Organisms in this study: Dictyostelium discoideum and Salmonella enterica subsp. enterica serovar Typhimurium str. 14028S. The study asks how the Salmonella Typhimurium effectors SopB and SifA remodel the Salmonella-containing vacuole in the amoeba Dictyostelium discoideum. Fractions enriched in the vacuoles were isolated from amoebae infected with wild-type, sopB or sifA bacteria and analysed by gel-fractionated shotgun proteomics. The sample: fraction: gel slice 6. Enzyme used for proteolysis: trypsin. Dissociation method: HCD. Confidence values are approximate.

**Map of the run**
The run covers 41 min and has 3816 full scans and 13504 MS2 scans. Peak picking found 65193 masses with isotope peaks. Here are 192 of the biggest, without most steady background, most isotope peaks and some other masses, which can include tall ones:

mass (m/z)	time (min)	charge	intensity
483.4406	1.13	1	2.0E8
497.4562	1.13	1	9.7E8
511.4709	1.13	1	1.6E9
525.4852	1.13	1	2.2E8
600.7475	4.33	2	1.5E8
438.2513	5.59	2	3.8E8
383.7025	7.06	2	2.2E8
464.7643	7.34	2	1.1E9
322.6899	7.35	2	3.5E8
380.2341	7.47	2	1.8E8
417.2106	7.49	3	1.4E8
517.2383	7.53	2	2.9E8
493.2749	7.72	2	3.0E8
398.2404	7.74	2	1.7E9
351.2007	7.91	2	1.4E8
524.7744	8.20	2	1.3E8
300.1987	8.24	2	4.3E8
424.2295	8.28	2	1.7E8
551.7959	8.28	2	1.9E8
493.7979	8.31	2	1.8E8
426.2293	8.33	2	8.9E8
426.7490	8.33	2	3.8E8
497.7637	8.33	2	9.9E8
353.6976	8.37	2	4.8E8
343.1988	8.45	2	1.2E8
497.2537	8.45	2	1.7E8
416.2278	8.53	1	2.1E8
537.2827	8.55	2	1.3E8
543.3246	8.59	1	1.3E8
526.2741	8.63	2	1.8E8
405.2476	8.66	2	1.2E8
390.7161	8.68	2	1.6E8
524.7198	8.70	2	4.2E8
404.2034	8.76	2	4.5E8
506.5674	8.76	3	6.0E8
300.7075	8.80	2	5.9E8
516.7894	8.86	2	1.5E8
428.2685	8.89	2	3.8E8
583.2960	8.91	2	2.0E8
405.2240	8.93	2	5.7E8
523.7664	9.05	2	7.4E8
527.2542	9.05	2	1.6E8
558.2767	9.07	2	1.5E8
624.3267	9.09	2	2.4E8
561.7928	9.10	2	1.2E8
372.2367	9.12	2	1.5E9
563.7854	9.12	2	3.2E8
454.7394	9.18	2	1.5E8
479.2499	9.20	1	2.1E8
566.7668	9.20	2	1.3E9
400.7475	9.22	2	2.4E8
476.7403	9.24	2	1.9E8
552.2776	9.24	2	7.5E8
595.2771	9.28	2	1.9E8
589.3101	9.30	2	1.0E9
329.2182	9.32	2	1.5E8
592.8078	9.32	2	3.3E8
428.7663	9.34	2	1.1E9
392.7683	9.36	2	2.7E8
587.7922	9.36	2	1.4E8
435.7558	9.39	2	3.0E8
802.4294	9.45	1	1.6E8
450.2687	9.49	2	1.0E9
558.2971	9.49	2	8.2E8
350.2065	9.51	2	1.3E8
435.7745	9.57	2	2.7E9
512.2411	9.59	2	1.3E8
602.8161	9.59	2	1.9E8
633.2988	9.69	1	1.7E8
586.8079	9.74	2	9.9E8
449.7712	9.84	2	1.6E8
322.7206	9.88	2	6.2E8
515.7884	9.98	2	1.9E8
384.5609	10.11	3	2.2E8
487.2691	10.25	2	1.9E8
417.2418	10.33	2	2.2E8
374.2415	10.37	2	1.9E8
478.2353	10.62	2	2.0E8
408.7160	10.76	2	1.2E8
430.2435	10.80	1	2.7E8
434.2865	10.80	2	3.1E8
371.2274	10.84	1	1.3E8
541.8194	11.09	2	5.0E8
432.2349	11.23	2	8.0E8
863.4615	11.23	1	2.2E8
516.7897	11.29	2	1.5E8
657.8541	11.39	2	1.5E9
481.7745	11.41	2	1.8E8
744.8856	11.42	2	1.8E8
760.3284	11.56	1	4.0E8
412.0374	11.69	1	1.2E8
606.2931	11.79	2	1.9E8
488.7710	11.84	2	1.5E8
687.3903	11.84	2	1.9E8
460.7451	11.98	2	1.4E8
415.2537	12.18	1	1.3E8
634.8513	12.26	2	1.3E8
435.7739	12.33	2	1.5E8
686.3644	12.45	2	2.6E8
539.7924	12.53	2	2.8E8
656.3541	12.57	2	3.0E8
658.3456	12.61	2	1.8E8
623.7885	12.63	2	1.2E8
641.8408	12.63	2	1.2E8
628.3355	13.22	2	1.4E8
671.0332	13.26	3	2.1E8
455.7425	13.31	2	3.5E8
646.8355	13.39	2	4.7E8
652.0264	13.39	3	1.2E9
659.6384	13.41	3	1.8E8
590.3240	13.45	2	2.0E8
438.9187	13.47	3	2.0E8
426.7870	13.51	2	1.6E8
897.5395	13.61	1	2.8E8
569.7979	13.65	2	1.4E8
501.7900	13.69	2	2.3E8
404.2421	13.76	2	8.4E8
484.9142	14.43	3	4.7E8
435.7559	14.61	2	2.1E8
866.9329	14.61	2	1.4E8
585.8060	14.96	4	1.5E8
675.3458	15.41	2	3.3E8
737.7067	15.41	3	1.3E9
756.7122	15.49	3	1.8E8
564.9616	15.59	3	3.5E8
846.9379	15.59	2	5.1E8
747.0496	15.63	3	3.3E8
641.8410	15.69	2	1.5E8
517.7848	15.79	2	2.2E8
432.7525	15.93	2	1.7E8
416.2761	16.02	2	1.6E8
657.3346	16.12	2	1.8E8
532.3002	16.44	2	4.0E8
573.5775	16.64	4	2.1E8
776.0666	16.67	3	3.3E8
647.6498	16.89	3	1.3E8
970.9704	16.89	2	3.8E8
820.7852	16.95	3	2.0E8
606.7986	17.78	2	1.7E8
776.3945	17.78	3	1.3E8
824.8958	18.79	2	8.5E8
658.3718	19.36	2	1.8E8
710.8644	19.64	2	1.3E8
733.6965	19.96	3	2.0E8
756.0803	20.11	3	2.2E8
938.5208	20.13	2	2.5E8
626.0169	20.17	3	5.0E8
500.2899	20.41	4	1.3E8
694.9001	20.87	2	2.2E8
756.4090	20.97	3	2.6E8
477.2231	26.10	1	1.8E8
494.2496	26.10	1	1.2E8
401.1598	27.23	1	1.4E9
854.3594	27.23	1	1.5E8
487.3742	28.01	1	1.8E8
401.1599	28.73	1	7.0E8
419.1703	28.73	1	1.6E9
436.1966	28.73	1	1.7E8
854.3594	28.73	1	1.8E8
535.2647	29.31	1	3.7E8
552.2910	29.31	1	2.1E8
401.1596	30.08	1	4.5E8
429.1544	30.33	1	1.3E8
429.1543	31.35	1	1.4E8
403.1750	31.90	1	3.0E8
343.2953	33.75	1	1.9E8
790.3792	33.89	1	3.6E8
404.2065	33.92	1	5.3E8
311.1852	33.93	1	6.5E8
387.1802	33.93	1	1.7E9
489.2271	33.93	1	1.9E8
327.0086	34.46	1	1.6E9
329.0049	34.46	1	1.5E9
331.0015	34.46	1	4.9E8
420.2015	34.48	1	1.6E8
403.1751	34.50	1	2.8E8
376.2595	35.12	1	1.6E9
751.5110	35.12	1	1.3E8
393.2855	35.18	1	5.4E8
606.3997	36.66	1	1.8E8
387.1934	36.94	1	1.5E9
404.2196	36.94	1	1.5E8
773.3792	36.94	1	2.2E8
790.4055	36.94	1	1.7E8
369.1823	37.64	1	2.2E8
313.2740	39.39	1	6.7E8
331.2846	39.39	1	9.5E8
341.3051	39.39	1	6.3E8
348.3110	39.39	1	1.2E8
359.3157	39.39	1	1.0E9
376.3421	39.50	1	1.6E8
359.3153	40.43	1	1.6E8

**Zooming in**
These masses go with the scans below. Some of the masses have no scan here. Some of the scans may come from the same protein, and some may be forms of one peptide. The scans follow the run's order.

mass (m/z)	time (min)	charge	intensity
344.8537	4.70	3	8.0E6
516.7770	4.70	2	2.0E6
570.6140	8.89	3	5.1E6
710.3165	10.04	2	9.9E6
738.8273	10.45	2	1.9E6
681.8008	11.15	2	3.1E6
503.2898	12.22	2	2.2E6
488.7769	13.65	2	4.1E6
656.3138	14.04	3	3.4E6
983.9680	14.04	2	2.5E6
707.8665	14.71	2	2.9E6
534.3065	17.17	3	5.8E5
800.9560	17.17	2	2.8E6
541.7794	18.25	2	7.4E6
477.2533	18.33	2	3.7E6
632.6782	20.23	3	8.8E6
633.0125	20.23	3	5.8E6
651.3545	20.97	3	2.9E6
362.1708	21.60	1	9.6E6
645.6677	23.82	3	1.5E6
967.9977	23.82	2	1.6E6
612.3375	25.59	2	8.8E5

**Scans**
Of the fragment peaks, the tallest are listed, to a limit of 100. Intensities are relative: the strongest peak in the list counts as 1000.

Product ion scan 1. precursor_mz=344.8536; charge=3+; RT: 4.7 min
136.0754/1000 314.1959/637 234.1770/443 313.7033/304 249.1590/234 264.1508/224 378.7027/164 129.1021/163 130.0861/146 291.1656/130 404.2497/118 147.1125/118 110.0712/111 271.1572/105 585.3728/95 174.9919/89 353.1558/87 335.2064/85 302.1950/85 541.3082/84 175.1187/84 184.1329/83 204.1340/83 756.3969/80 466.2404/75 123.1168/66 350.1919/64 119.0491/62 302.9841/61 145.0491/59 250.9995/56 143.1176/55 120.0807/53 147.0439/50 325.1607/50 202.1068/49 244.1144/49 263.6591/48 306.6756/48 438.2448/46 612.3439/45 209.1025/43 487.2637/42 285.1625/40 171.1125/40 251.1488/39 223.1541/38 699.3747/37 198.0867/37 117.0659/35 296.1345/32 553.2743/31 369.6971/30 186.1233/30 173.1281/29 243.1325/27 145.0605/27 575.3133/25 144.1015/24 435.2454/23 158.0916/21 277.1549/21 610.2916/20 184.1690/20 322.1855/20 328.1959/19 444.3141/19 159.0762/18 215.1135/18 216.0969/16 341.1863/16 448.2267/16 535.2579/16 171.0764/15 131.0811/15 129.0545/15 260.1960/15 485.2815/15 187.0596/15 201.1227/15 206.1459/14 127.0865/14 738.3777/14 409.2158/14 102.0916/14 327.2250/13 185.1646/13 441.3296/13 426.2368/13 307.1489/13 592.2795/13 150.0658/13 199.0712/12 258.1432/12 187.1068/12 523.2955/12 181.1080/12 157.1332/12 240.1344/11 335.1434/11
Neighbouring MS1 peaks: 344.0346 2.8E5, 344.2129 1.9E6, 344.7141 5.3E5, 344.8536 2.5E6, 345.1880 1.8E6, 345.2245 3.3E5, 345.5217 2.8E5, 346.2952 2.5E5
Fragment matches: y1+ (147.11), y2+ (204.13), y3+ (291.17), y4+ (404.25), y5+ (541.31), y5++ (271.16), y6+ (612.34), y6++ (306.68), y7+ (699.37), y7++ (350.19), y8+ (756.40), y8++ (378.70), y9++ (435.25), b2+ (277.15), y1-H2O+ (129.10), y1-NH3+ (130.09), y2-H2O+ (186.12), y2-NH3+ (187.11), y5-H2O+ (523.30), y7-H2O++ (341.19), y8-H2O++ (369.70), y9-H2O++ (426.24), a2+ (249.16), int GSA-H2O (198.09), int GSA (216.10), int LGS-H2O (240.13), int LGS (258.14), int SAH (296.13), int AHI (322.19), int GSAH (353.16), int SAHI (409.22), imm H (110.07), imm Y (136.08)
Sequence: YLGSAHISGK (99%)
Source protein: V-type proton ATPase subunit C (vatC, P54648)

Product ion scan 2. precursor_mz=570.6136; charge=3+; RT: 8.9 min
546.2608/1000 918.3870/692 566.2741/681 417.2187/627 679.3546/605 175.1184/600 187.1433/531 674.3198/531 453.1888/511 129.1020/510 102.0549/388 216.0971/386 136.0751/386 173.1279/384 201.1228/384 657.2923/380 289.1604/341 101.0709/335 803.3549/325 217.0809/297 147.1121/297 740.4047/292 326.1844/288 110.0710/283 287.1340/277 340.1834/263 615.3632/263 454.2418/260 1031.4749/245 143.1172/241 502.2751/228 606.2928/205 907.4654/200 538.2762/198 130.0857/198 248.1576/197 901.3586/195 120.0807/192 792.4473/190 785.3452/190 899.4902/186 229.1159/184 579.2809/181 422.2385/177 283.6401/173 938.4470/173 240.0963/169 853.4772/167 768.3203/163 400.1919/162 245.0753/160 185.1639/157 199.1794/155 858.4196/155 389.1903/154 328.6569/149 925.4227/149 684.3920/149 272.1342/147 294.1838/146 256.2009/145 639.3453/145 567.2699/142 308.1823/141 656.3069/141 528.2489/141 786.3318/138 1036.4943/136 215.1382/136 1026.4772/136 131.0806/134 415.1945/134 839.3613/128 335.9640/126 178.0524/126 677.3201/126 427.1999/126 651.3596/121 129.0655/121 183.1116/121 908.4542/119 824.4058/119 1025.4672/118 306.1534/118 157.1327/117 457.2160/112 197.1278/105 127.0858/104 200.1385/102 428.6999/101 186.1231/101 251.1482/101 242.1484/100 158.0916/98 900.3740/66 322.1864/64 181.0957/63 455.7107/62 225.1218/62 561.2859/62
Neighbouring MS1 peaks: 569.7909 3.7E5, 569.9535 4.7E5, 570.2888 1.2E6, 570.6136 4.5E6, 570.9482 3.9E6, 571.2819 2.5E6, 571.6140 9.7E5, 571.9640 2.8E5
Fragment matches: y1+ (175.12), y2+ (289.16), y3+ (417.22), y4+ (546.26), y5+ (674.32), y6+ (803.35), y7+ (918.39), y8+ (1031.47), b4+ (453.19), b5+ (566.27), b5++ (283.64), b6+ (679.35), b6++ (340.18), b7+ (792.45), b8+ (907.47), b8++ (454.24), y1-NH3+ (158.09), y2-NH3+ (272.13), y3-NH3+ (400.19), y4-H2O+ (528.25), y5-H2O+ (656.31), y5-NH3+ (657.29), y5-H2O++ (328.66), y6-H2O+ (785.35), y6-NH3+ (786.33), y7-H2O+ (900.37), y7-NH3+ (901.36), b2-CH4SO+ (181.10), b4-CH4SO+ (389.19), b5-CH4SO+ (502.28), b6-CH4SO+ (615.36), a5+ (538.28), a6+ (651.36), int LD-CO (201.12), int DE-CO (217.08), int LD (229.12), int DE (245.08), int HI (251.15), int PAH (306.15), int AHI (322.19), imm Q (101.07), imm E (102.05), imm H (110.07)
Sequence: M[Oxidation]PAHILLDEQEQNR (99%)
Source protein: Uncharacterized protein (DDB_G0286269, Q54M12)

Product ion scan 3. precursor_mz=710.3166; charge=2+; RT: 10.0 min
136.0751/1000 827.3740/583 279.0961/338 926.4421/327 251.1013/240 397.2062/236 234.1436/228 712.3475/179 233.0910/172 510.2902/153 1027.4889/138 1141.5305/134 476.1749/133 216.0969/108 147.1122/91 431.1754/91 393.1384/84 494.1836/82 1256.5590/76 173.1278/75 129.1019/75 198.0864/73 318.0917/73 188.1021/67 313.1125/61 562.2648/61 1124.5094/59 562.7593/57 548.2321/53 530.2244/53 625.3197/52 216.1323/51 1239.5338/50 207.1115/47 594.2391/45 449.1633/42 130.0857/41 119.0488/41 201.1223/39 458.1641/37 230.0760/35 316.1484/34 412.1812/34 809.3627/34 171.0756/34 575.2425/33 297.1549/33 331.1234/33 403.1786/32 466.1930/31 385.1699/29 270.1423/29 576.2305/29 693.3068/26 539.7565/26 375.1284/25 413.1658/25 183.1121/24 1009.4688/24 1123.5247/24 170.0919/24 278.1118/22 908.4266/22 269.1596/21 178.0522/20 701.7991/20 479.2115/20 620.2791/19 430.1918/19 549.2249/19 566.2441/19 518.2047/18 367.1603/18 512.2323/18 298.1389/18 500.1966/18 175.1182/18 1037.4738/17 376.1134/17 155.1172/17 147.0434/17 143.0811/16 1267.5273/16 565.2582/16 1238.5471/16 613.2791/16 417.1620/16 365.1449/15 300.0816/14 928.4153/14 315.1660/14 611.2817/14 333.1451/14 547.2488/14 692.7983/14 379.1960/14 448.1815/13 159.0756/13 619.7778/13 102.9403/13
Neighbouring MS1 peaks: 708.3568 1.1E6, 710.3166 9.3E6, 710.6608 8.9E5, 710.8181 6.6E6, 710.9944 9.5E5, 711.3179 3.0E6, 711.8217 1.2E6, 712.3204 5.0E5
Fragment matches: y1+ (147.11), y2+ (234.14), y3+ (397.21), y4+ (510.29), y5+ (625.32), y6+ (712.35), y7+ (827.37), y8+ (926.44), y9+ (1027.49), y10+ (1141.53), y11+ (1256.56), b2+ (279.10), b3+ (393.14), b4+ (494.18), y1-H2O+ (129.10), y1-NH3+ (130.09), y2-H2O+ (216.13), y3-H2O+ (379.20), y7-H2O+ (809.36), y8-H2O+ (908.43), y10-H2O+ (1123.52), y10-NH3+ (1124.51), y10-H2O++ (562.26), y10-NH3++ (562.76), y11-H2O+ (1238.55), y11-NH3+ (1239.53), y11-H2O++ (619.78), b3-H2O+ (375.13), b3-NH3+ (376.11), b4-H2O+ (476.17), b5-H2O+ (575.24), b5-NH3+ (576.23), a2+ (251.10), a3+ (365.14), a4+ (466.19), precursor-NH3++ (701.80), int TV-CO (173.13), int TV-H2O (183.11), int NT-CO (188.10), int NT-H2O (198.09), int TV (201.12), int NT (216.10), int DN (230.08), int NTV-H2O (297.15), int TVD-H2O (298.14), int DSD-H2O (300.08), int DNT-H2O (313.11), int NTV (315.17), int TVD (316.15), int DSD (318.09), int DNT (331.12), int TVDS (403.18), int VDSD (417.16), int DNTV (430.19), int DSDL (431.18), int SDLY (479.21), imm Y (136.08), y11-H2O++ isotope (620.28)
Sequence: YDNTVDSDLYSK (99%)
Source protein: Uncharacterized protein (DDB_G0286269, Q54M12)

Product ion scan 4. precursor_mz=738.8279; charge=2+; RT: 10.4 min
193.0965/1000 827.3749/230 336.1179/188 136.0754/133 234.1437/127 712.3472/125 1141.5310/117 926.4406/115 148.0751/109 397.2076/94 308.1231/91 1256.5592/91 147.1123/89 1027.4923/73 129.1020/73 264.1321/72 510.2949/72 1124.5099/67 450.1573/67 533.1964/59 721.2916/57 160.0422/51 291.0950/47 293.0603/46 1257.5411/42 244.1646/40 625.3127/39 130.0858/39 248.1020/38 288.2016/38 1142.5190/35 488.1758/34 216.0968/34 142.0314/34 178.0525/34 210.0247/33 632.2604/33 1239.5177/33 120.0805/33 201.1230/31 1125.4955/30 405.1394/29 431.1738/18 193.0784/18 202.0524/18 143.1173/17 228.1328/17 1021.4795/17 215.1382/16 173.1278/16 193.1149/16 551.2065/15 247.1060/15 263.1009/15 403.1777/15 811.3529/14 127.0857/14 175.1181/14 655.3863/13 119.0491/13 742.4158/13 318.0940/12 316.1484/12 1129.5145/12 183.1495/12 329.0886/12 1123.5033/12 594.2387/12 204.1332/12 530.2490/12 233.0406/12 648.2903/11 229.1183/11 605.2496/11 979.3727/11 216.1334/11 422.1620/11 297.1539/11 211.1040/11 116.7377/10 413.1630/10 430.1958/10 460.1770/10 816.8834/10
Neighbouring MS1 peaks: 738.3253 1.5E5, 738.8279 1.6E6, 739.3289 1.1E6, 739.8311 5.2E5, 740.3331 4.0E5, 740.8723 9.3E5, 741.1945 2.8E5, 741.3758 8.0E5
Against scan 3, this peptide measures about 57.02 Da heavier. Recurring here: that scan's y4+, y5+, y6+, y7+, y8+, y9+, y10+ and y11+. Shifted by that mass: that scan's b2+ to 336.12, b3+ to 450.16, b4+ to 551.21.
Fragment matches: y1+ (147.11), y2+ (234.14), y3+ (397.21), y4+ (510.29), y5+ (625.31), y6+ (712.35), y7+ (827.37), y8+ (926.44), y9+ (1027.49), y10+ (1141.53), y11+ (1256.56), b2+ (336.12), b3+ (450.16), b4+ (551.21), y1-H2O+ (129.10), y1-NH3+ (130.09), y2-H2O+ (216.13), y10-NH3+ (1124.51), b4-H2O+ (533.20), b5-H2O+ (632.26), a1+ (193.10), a2+ (308.12), a3+ (422.16), int TV-CO (173.13), int TV (201.12), int NT (216.10), int DL (229.12), int TVD (316.15), int DSD (318.09), int TVDS (403.18), int DSDL (431.17), imm Y (136.08)
Sequence: [Carbamidomethyl]-YDNTVDSDLYSK (85%)
Source protein: Uncharacterized protein (DDB_G0286269, Q54M12)

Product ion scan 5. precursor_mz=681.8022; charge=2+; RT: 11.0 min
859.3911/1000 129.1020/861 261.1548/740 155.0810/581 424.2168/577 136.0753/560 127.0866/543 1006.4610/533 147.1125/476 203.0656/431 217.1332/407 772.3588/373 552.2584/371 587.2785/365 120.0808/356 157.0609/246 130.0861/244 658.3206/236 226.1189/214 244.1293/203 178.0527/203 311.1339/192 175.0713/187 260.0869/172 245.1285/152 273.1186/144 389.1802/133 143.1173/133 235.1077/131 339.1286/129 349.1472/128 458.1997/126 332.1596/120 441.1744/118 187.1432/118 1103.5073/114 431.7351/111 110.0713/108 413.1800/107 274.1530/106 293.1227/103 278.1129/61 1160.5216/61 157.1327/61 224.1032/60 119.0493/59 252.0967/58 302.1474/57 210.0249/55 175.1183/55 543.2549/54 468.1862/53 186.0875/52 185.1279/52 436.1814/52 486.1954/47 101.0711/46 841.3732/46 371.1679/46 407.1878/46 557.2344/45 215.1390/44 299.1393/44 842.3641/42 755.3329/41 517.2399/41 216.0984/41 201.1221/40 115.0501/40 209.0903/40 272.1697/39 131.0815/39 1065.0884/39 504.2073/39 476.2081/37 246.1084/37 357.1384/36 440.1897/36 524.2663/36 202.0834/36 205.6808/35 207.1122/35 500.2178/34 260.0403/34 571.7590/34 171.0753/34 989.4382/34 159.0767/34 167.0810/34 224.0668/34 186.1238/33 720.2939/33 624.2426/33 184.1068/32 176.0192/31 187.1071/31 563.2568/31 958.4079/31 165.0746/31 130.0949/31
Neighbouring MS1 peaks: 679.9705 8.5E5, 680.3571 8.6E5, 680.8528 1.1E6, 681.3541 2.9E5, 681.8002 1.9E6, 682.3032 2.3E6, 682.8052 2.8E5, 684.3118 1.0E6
Fragment matches: y1+ (147.11), y2+ (261.15), y3+ (424.22), y4+ (587.28), y5+ (658.32), y6+ (772.36), y7+ (859.39), y8+ (1006.46), y9+ (1103.51), y9++ (552.26), y10+ (1160.52), b2+ (203.07), b3+ (260.09), b4+ (357.14), b5+ (504.21), y1-H2O+ (129.10), y1-NH3+ (130.09), y2-NH3+ (244.13), y3-NH3+ (407.19), y6-NH3+ (755.33), y7-H2O+ (841.37), y7-NH3+ (842.36), y8-NH3+ (989.44), y9-H2O++ (543.25), y10-H2O++ (571.76), b4-H2O+ (339.13), b5-H2O+ (486.20), a2+ (175.07), int GP-CO (127.09), int GP (155.08), int NA (186.09), int SN (202.08), int FS-CO (207.11), int PF-CO (217.13), int FS (235.11), int PF (245.13), int SNA (273.12), int YN (278.11), int GPF (302.15), int PFS (332.16), int FSN (349.15), int GPFS (389.18), int SNAY (436.18), int YYN (441.17), int PFSNA (517.24), imm F (120.08), imm Y (136.08)
Sequence: SDGPFSNAYYNK (99%)
Source protein: Uncharacterized protein (DDB_G0286269, Q54M12)

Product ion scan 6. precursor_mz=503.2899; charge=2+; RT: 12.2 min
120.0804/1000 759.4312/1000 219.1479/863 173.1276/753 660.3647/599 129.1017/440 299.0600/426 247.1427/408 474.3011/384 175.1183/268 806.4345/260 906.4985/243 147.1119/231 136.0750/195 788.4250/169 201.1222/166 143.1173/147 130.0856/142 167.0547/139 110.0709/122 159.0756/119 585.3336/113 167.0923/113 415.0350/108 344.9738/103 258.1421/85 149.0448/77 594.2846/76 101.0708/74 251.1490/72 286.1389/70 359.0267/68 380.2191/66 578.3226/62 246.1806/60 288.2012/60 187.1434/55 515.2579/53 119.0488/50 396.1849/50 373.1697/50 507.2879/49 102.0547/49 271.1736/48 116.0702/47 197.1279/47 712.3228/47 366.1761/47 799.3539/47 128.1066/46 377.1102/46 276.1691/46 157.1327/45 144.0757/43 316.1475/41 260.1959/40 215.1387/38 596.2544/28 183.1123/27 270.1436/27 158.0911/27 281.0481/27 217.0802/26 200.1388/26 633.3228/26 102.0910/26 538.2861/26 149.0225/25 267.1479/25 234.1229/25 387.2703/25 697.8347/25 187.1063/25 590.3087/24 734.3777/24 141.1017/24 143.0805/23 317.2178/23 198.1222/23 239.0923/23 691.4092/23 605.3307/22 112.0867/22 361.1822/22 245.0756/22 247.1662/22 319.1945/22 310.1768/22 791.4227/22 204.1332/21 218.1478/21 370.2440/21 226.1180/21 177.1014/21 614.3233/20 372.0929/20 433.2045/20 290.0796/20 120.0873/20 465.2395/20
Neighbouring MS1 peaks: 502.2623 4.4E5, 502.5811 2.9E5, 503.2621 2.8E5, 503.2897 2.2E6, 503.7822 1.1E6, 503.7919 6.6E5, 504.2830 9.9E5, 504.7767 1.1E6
Fragment matches: y1+ (175.12), y2+ (288.20), y3+ (387.27), y4+ (474.30), y5+ (660.36), y6+ (759.43), y6++ (380.22), y7+ (906.50), b2+ (247.14), y1-NH3+ (158.09), y2-NH3+ (271.17), y3-NH3+ (370.24), a2+ (219.15), int SV (187.11), int VE[Carbamidomethyl]-CO (258.14), int VE[Carbamidomethyl] (286.14), int VE[Carbamidomethyl]S (373.17), int FVE[Carbamidomethyl] (433.20), imm R-NH3 (112.09), imm F (120.08)
Sequence: VFVE[Carbamidomethyl]SVLR (90%)
Source protein: V-type proton ATPase subunit C (vatC, P54648)

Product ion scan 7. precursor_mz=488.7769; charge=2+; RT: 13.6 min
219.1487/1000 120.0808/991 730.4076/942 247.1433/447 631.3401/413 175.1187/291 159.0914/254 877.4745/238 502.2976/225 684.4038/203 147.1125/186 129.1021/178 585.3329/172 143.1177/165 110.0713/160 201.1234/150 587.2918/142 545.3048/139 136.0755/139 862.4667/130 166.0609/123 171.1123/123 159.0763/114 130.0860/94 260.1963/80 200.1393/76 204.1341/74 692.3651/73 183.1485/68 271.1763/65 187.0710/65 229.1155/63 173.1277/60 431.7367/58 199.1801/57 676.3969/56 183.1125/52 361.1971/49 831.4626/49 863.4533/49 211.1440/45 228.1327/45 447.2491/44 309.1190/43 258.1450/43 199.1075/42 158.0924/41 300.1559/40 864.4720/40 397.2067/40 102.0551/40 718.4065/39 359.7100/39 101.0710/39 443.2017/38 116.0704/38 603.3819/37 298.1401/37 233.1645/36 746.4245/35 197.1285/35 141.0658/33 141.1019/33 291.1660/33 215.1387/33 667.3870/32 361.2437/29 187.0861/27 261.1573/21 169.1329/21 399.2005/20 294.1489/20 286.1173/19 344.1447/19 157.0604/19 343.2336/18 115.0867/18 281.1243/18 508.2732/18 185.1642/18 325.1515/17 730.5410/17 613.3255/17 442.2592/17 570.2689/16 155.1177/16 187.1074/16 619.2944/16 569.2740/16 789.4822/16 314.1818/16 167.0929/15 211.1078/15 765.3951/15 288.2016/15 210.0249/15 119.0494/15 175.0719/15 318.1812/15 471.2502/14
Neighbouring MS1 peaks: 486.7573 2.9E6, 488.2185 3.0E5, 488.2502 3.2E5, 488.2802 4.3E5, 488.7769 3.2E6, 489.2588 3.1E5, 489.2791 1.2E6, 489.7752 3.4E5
Relative to scan 6, the neutral mass is about 29.03 Da lighter. Recurring here: that scan's b2+, y1+ and y2+. Moved by the same mass: scan 6's y5+ to 631.34, y6+ to 730.41, y7+ to 877.47.
Fragment matches: y1+ (175.12), y2+ (288.20), y4+ (502.30), y5+ (631.34), y6+ (730.41), y7+ (877.47), b2+ (247.14), y1-NH3+ (158.09), y2-NH3+ (271.18), y5-H2O+ (613.33), a2+ (219.15), int VE-CO (201.12), int VE-H2O (211.11), int VE (229.12), int VES[Formyl] (344.14), imm E (102.06), imm F (120.08)
Sequence: VFVES[Formyl]VLR (90%)
Source protein: V-type proton ATPase subunit C (vatC, P54648)

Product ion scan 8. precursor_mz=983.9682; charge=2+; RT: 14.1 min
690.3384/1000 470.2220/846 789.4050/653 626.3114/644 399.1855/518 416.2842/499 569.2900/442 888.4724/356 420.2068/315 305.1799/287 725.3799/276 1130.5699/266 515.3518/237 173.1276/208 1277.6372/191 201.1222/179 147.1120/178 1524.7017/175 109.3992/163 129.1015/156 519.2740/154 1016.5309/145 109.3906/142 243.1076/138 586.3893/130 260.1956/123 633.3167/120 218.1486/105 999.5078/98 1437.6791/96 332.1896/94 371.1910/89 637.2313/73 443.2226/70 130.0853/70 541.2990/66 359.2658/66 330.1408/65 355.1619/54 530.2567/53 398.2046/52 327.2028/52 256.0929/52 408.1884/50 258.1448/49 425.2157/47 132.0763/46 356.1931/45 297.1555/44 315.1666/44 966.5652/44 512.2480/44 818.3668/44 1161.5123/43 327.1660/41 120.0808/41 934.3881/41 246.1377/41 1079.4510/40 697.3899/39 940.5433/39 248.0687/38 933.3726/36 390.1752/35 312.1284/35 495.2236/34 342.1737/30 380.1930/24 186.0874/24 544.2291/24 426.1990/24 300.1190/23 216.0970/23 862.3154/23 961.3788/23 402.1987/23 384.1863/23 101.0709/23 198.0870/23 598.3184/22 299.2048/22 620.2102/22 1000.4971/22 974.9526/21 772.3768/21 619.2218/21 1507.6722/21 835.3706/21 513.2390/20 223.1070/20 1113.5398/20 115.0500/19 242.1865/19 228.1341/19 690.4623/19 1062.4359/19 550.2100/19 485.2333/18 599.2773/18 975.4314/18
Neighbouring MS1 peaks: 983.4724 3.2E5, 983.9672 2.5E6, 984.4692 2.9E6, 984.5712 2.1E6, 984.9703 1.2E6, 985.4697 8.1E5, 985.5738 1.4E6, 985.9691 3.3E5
Fragment matches: y1+ (147.11), y2+ (218.15), y3+ (305.18), y4+ (420.21), y5+ (519.27), y6+ (633.32), y7+ (690.34), y8+ (789.41), y9+ (888.47), y10+ (1016.53), y11+ (1130.57), y12+ (1277.64), y13+ (1437.68), y14+ (1524.70), b2+ (201.12), b3+ (258.14), b4+ (315.17), b5+ (443.22), b6+ (530.26), b10+ (1079.45), y1-H2O+ (129.10), y1-NH3+ (130.09), y4-H2O+ (402.20), y8-NH3+ (772.38), y10-NH3+ (999.51), y11-NH3+ (1113.54), y14-NH3+ (1507.67), y15-NH3++ (818.37), b4-H2O+ (297.16), b5-H2O+ (425.22), b5-NH3+ (426.20), b6-H2O+ (512.25), a2+ (173.13), precursor-H2O++ (974.95), int GG (115.05), int GQ (186.09), int QS-H2O (198.09), int QS (216.10), int QV (228.13), int NQ (243.11), int SC[Carbamidomethyl] (248.07), int QVV (327.20), int GGQS (330.14), int NQV (342.17), int LGGQ (356.19), int FNQ (390.18), imm Q (101.07), imm F (120.08)
Sequence: SLGGQSC[Carbamidomethyl]FNQVVGNVDSAK (99%)
Source protein: Uncharacterized protein (DDB_G0286269, Q54M12)

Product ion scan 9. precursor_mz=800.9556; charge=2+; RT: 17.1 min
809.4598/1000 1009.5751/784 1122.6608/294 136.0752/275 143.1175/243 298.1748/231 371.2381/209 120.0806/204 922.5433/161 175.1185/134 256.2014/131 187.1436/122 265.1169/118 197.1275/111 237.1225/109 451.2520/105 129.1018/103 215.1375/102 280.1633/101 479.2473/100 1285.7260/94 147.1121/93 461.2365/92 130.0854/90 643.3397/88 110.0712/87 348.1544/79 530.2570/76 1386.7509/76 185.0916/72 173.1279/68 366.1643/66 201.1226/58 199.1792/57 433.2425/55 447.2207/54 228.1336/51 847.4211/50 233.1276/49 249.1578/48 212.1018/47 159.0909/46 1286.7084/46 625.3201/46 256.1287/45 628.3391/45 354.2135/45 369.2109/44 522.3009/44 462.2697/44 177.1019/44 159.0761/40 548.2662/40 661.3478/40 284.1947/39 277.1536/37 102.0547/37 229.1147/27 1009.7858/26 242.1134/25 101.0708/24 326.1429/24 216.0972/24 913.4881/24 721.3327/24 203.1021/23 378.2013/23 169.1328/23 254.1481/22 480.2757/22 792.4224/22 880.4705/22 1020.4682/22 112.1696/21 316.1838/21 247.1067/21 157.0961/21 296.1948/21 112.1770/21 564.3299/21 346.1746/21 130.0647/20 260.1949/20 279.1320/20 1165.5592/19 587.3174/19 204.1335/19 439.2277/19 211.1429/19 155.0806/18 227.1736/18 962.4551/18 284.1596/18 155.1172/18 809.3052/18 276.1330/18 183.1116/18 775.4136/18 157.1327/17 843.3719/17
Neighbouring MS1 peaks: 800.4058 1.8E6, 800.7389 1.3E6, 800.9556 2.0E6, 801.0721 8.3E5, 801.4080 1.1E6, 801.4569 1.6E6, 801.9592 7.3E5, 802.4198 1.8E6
Fragment matches: y1+ (175.12), y3+ (371.24), y7+ (809.46), y8+ (922.54), y9+ (1009.58), y10+ (1122.66), y11+ (1285.73), b2+ (215.14), b3+ (316.18), b4+ (479.25), y3-NH3+ (354.21), b2-H2O+ (197.13), b3-H2O+ (298.17), b4-H2O+ (461.24), b6-H2O+ (661.35), a2+ (187.14), a4+ (451.25), int IS-CO (173.13), int IS-H2O (183.11), int TT-H2O (185.09), int IS (201.12), int TT (203.10), int LP (211.14), int PN (212.10), int NI (228.13), int TY-CO (237.12), int TY-H2O (247.11), int YI-CO (249.16), int TY (265.12), int YI (277.15), int PNN (326.14), int TTY-H2O (348.15), int TTY (366.16), int TYI (378.20), int LPNN (439.23), imm Y (136.08)
Sequence: ITTYISLPNNIPVR (99%)
Source protein: Uncharacterized protein (DDB_G0286269, Q54M12)

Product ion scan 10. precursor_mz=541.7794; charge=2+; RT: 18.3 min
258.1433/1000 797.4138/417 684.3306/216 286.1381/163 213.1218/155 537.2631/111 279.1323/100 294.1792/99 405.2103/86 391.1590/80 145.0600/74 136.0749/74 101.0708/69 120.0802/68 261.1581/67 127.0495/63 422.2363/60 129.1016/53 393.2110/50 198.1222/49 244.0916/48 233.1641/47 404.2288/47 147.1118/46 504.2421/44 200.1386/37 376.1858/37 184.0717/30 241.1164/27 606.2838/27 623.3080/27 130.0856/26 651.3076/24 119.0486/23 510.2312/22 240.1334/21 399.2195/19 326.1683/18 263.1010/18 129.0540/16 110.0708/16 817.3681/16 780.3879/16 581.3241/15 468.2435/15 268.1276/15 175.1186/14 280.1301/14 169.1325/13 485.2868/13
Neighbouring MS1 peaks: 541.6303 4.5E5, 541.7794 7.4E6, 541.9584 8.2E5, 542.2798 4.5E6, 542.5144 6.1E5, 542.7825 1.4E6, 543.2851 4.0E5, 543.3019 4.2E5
Fragment matches: y1+ (147.11), y2+ (294.18), y3+ (422.24), y4+ (537.26), y5+ (684.33), y6+ (797.41), b2+ (286.14), b3+ (399.22), y1-H2O+ (129.10), y1-NH3+ (130.09), y3-H2O+ (404.23), y3-NH3+ (405.21), y6-NH3+ (780.39), b2-H2O+ (268.13), a1+ (145.06), a2+ (258.14), int LF-CO (233.16), int DQ (244.09), int LF (261.16), int FD (263.10), int LFD (376.19), int FDQ (391.16), int LFDQ (504.24), imm Q (101.07), imm F (120.08)
Sequence: D[Carbamidomethyl]ILFDQFK (45%) or [Carbamidomethyl]-DILFDQFK (30%)
Source protein: V-type proton ATPase subunit C (vatC, P54648), if the peptide is right

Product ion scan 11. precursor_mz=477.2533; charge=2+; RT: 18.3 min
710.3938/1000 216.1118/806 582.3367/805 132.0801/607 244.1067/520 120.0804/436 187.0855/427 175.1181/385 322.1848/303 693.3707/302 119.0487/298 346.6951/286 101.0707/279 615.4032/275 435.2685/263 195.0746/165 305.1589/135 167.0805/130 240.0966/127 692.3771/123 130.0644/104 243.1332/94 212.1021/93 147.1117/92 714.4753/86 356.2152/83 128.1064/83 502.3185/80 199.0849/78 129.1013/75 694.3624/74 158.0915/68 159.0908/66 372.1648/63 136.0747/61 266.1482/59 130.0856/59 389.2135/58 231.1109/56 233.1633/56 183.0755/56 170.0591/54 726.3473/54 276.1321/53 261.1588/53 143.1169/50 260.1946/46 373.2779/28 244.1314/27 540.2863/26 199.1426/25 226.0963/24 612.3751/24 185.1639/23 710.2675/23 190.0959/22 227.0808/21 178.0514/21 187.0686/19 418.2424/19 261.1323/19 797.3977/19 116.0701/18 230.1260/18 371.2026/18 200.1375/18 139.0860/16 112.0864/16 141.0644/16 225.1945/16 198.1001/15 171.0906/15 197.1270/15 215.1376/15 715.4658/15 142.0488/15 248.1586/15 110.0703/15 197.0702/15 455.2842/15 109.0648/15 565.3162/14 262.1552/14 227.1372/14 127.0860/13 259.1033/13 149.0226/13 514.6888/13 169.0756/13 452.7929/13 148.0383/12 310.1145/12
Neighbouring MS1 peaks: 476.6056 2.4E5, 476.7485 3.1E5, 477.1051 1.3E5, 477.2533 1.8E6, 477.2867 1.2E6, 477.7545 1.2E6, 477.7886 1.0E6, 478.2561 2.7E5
Fragment matches: y1+ (175.12), y2+ (322.18), y3+ (435.27), y4+ (582.34), y5+ (710.39), b2+ (244.11), b3+ (372.16), y1-NH3+ (158.09), y2-NH3+ (305.16), y3-NH3+ (418.24), y4-NH3+ (565.32), y5-NH3+ (693.37), b2-H2O+ (226.10), a2+ (216.11), int FL-CO (233.16), int FL (261.16), int QF (276.13), int QFL (389.21), imm Q (101.07), imm R-NH3 (112.09), imm F (120.08), imm W (159.09)
Sequence: GWQFLFR (98%)
Source protein: Uncharacterized protein (DDB_G0286269, Q54M12)

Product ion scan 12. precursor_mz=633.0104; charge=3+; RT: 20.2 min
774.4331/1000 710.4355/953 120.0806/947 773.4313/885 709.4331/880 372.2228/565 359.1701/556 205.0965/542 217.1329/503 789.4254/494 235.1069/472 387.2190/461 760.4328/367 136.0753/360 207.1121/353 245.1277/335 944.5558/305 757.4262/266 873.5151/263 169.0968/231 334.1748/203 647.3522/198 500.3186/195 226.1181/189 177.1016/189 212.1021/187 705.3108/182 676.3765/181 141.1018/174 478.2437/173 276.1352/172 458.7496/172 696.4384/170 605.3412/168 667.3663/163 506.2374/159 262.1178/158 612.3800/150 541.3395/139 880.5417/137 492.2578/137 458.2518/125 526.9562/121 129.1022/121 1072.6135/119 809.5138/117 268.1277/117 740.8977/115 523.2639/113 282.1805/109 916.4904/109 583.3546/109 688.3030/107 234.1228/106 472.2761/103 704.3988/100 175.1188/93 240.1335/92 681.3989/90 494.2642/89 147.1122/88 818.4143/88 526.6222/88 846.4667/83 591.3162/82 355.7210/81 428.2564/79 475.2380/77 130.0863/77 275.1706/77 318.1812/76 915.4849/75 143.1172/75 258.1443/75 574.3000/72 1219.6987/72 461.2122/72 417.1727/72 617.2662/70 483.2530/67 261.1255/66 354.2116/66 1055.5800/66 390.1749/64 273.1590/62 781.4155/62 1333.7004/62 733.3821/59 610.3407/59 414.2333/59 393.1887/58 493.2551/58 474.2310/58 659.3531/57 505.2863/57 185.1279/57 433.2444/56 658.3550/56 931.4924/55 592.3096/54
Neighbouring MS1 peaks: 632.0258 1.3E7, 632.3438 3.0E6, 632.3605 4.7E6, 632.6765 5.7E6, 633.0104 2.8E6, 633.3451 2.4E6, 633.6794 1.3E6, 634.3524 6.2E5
Fragment matches: y1+ (147.11), y2+ (275.17), y3+ (372.22), y4+ (500.32), y5+ (647.35), y6+ (760.43), y7+ (873.52), y8+ (944.56), y9+ (1072.61), y10++ (610.34), y11++ (667.37), y12++ (740.90), y13++ (789.43), y13+++ (526.62), b2+ (205.10), b3+ (318.18), y1-H2O+ (129.10), y1-NH3+ (130.09), y2-NH3+ (258.14), y3-H2O+ (354.21), y5-CH4SO+ (583.35), y6-CH4SO+ (696.44), y9-NH3+ (1055.58), y13-CH4SO++ (757.43), a2+ (177.10), int PFN (359.17), int NFQ (390.17), int NFQA (461.21), int PFNF (506.24), imm F (120.08), y13+++ isotope (526.96)
Sequence: FGIPFNFQAILM[Oxidation]KPQK at M+2 (90%)
Source protein: V-type proton ATPase subunit C (vatC, P54648)

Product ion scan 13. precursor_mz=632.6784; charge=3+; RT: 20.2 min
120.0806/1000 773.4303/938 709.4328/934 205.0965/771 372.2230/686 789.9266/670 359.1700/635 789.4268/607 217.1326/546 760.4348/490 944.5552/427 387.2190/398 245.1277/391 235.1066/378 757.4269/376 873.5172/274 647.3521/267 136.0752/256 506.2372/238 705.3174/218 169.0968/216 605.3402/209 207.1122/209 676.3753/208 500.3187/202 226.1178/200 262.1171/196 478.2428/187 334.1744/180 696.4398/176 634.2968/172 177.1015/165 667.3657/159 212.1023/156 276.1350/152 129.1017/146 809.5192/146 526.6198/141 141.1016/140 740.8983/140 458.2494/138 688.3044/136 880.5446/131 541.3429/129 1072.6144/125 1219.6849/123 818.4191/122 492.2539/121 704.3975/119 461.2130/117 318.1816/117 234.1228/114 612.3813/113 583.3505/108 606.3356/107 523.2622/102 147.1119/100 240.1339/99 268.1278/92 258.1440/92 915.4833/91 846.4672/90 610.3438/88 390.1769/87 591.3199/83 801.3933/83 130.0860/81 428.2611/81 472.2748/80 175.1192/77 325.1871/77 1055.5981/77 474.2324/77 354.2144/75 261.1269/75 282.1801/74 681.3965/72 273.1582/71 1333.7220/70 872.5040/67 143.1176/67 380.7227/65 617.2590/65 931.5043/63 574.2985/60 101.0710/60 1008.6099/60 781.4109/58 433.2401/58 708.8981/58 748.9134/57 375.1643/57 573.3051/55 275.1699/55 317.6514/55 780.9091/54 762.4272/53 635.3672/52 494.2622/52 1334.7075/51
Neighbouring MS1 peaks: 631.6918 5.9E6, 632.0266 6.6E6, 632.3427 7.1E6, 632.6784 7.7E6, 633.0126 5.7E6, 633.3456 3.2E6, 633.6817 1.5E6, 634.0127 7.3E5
Fragment matches: y1+ (147.11), y2+ (275.17), y3+ (372.22), y4+ (500.32), y5+ (647.35), y6+ (760.43), y6++ (380.72), y7+ (873.52), y8+ (944.56), y9+ (1072.61), y10+ (1219.68), y10++ (610.34), y11+ (1333.72), y11++ (667.37), y12++ (740.90), y13++ (789.43), y13+++ (526.62), b2+ (205.10), b3+ (318.18), y1-H2O+ (129.10), y1-NH3+ (130.09), y2-NH3+ (258.14), y3-H2O+ (354.21), y5-CH4SO+ (583.35), y6-CH4SO+ (696.44), y7-CH4SO+ (809.52), y9-CH4SO+ (1008.61), y11-CH4SO++ (635.37), y12-CH4SO++ (708.90), y13-CH4SO++ (757.43), y13-NH3++ (780.91), a2+ (177.10), int PFN (359.17), int NFQ (390.18), int NFQA (461.21), int PFNF (506.24), int PFNFQ (634.30), imm Q (101.07), imm F (120.08), y13-NH3++ isotope (781.41), y13++ isotope (789.93)
Sequence: FGIPFNFQAILM[Oxidation]KPQK at M+1 (99%)
Source protein: V-type proton ATPase subunit C (vatC, P54648)

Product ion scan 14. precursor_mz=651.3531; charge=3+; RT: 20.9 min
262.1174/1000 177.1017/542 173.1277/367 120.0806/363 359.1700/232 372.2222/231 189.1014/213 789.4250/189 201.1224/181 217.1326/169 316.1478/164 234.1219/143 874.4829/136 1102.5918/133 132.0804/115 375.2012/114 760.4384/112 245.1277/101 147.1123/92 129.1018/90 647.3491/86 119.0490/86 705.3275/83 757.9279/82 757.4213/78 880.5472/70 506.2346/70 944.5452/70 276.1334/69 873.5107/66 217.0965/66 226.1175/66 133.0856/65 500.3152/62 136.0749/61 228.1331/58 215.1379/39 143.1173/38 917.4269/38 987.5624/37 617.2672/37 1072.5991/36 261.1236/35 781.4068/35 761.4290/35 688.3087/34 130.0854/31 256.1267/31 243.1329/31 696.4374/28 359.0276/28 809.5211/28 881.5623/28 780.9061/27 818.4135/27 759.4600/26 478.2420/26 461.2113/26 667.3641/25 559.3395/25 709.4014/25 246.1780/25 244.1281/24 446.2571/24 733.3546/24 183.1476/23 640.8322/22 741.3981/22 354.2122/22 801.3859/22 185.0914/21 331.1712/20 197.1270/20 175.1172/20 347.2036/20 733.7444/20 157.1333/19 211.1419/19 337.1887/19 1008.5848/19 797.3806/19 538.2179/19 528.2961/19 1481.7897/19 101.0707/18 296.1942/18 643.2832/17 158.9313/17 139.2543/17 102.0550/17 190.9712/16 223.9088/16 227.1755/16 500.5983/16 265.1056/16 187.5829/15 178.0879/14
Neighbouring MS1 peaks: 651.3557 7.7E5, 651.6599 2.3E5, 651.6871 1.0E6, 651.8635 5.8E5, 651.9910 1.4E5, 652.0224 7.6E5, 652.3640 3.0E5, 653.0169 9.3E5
Fragment matches: y1+ (147.11), y3+ (372.22), y4+ (500.32), y5+ (647.35), y6+ (760.44), y7+ (873.51), y8+ (944.55), y9+ (1072.60), y11++ (667.36), y13++ (789.43), y15++ (874.48), b2+ (262.12), b3+ (375.20), b6+ (733.35), y1-H2O+ (129.10), y1-NH3+ (130.09), y3-H2O+ (354.21), y6-CH4SO+ (696.44), y7-CH4SO+ (809.52), y9-NH3++ (528.30), y13-CH4SO++ (757.42), y13-NH3++ (780.91), a1+ (177.10), a2+ (234.12), a3+ (347.20), int IP-CO (183.15), int IP (211.14), int PF-CO (217.13), int PQ (226.12), int IL (227.18), int PF (245.13), int LM[Oxidation] (261.12), int FQ (276.13), int PFN (359.17), int NFQA (461.21), int PFNF (506.23), int PFNFQA (705.33), imm Q (101.07), imm F (120.08), y13-CH4SO++ isotope (757.93), y13-NH3++ isotope (781.41)
Sequence: [Carbamidomethyl]-FGIPFNFQAILM[Oxidation]KPQK (85%)
Source protein: V-type proton ATPase subunit C (vatC, P54648)

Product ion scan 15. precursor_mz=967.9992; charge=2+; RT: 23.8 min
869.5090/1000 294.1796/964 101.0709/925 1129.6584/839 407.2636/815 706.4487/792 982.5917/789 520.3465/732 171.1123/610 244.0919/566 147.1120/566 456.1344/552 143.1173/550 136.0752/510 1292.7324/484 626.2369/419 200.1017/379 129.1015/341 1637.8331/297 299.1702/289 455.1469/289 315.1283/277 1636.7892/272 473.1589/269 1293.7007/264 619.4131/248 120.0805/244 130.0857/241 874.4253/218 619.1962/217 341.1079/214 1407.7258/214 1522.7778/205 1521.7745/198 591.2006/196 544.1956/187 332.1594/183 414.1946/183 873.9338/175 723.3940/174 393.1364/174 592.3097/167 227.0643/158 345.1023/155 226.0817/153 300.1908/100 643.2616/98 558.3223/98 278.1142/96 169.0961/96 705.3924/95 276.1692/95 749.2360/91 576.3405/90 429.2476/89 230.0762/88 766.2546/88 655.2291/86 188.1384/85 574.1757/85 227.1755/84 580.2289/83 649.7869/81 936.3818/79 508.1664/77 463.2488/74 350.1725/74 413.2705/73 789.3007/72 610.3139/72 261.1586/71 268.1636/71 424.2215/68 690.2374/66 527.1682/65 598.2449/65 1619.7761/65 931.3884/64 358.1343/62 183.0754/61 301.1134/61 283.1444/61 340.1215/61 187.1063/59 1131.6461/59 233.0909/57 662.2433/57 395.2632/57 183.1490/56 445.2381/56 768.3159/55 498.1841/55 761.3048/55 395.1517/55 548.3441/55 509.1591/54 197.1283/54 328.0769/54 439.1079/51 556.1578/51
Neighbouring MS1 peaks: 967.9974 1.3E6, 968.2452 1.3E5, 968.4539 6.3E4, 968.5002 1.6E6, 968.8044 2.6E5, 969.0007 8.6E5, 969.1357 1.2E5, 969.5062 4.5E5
Fragment matches: y1+ (147.11), y2+ (294.18), y3+ (407.26), y4+ (520.35), y5+ (619.41), y6+ (706.45), y7+ (869.51), y8+ (982.59), y9+ (1129.66), y10+ (1292.73), b2+ (171.11), b3+ (299.17), b4+ (414.19), b6+ (643.26), y1-H2O+ (129.10), y1-NH3+ (130.09), y2-H2O+ (276.17), y13-NH3+ (1619.78), y14-H2O++ (873.93), y14-NH3++ (874.43), b6-NH3+ (626.24), b7-NH3+ (789.30), a2+ (143.12), int SV-H2O (169.10), int SV (187.11), int AQ (200.10), int IL (227.18), int DN (230.08), int QD (244.09), int FL (261.16), int SVI (300.19), int AQD (315.13), int DND (345.10), int QDN (358.13), int NDY (393.14), int SVIL (413.27), int YFL (424.22), int LYSV (463.25), int QDND (473.16), int DNDY (508.17), imm Q (101.07), imm F (120.08), imm Y (136.08)
Sequence: VAQDNDYFLYSVILFK (99%)
Source protein: V-type proton ATPase subunit C (vatC, P54648)

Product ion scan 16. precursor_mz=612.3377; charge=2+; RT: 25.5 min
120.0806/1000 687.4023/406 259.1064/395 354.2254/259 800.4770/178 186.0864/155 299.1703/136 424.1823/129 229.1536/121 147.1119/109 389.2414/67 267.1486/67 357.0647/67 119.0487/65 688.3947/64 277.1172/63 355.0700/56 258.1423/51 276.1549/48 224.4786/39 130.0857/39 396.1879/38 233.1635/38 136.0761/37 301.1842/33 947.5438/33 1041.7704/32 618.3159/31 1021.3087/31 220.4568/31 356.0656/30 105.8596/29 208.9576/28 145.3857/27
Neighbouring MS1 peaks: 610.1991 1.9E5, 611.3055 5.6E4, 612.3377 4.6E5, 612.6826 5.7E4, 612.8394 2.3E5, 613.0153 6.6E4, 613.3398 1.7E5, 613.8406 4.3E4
Fragment matches: y1+ (147.11), y2+ (276.15), y3+ (389.24), y6+ (687.40), y7+ (800.48), y8+ (947.54), b2+ (277.12), b3+ (424.18), y1-NH3+ (130.09), y2-H2O+ (258.14), b2-H2O+ (259.11), a3+ (396.19), int GQ (186.09), int LGQ (299.17), imm F (120.08)
Sequence: [Acetyl]-SFFLGQILEK (90%)
Source protein: Cullin-associated NEDD8-dissociated protein 1 (cand1, Q86KD1)

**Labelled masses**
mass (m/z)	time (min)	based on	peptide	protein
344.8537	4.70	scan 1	YLGSAHISGK	vatC
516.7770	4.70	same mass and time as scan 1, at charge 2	YLGSAHISGK	vatC
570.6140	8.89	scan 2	M[Oxidation]PAHILLDEQEQNR	Uncharacterized protein (Q54M12)
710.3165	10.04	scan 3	YDNTVDSDLYSK	Uncharacterized protein (Q54M12)
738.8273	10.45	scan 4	[Carbamidomethyl]-YDNTVDSDLYSK	Uncharacterized protein (Q54M12)
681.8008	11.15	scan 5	SDGPFSNAYYNK	Uncharacterized protein (Q54M12)
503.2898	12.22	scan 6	VFVE[Carbamidomethyl]SVLR	vatC
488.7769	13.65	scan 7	VFVES[Formyl]VLR	vatC
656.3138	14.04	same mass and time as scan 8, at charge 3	SLGGQSC[Carbamidomethyl]FNQVVGNVDSAK	Uncharacterized protein (Q54M12)
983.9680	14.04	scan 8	SLGGQSC[Carbamidomethyl]FNQVVGNVDSAK	Uncharacterized protein (Q54M12)
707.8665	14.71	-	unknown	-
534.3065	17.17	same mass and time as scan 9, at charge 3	ITTYISLPNNIPVR	Uncharacterized protein (Q54M12)
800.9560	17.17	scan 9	ITTYISLPNNIPVR	Uncharacterized protein (Q54M12)
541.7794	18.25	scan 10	D[Carbamidomethyl]ILFDQFK (only a guess)	vatC, if the peptide is right
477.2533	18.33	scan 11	GWQFLFR	Uncharacterized protein (Q54M12)
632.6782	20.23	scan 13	FGIPFNFQAILM[Oxidation]KPQK at M+1	vatC
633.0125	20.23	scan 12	FGIPFNFQAILM[Oxidation]KPQK at M+2	vatC
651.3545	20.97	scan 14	[Carbamidomethyl]-FGIPFNFQAILM[Oxidation]KPQK	vatC
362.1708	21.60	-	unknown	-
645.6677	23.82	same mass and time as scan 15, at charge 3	VAQDNDYFLYSVILFK	vatC
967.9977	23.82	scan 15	VAQDNDYFLYSVILFK	vatC
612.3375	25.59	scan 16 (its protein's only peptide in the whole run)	[Acetyl]-SFFLGQILEK	cand1 (rests on one peptide)

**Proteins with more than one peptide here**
- Scans 1, 6, 7, 12, 13, 14 and 15: 4 peptides of V-type proton ATPase subunit C (vatC, P54648). These scans cover residues 216-231, 299-322 and 338-347 of its 368 residues. Scan 10 may belong here too.
- Scans 2, 3, 4, 5, 8, 9 and 11: 6 peptides of Uncharacterized protein (DDB_G0286269, Q54M12). These scans cover residues 150-168, 334-347, 543-549, 914-925, 1013-1024 and 1074-1087 of its 1091 residues.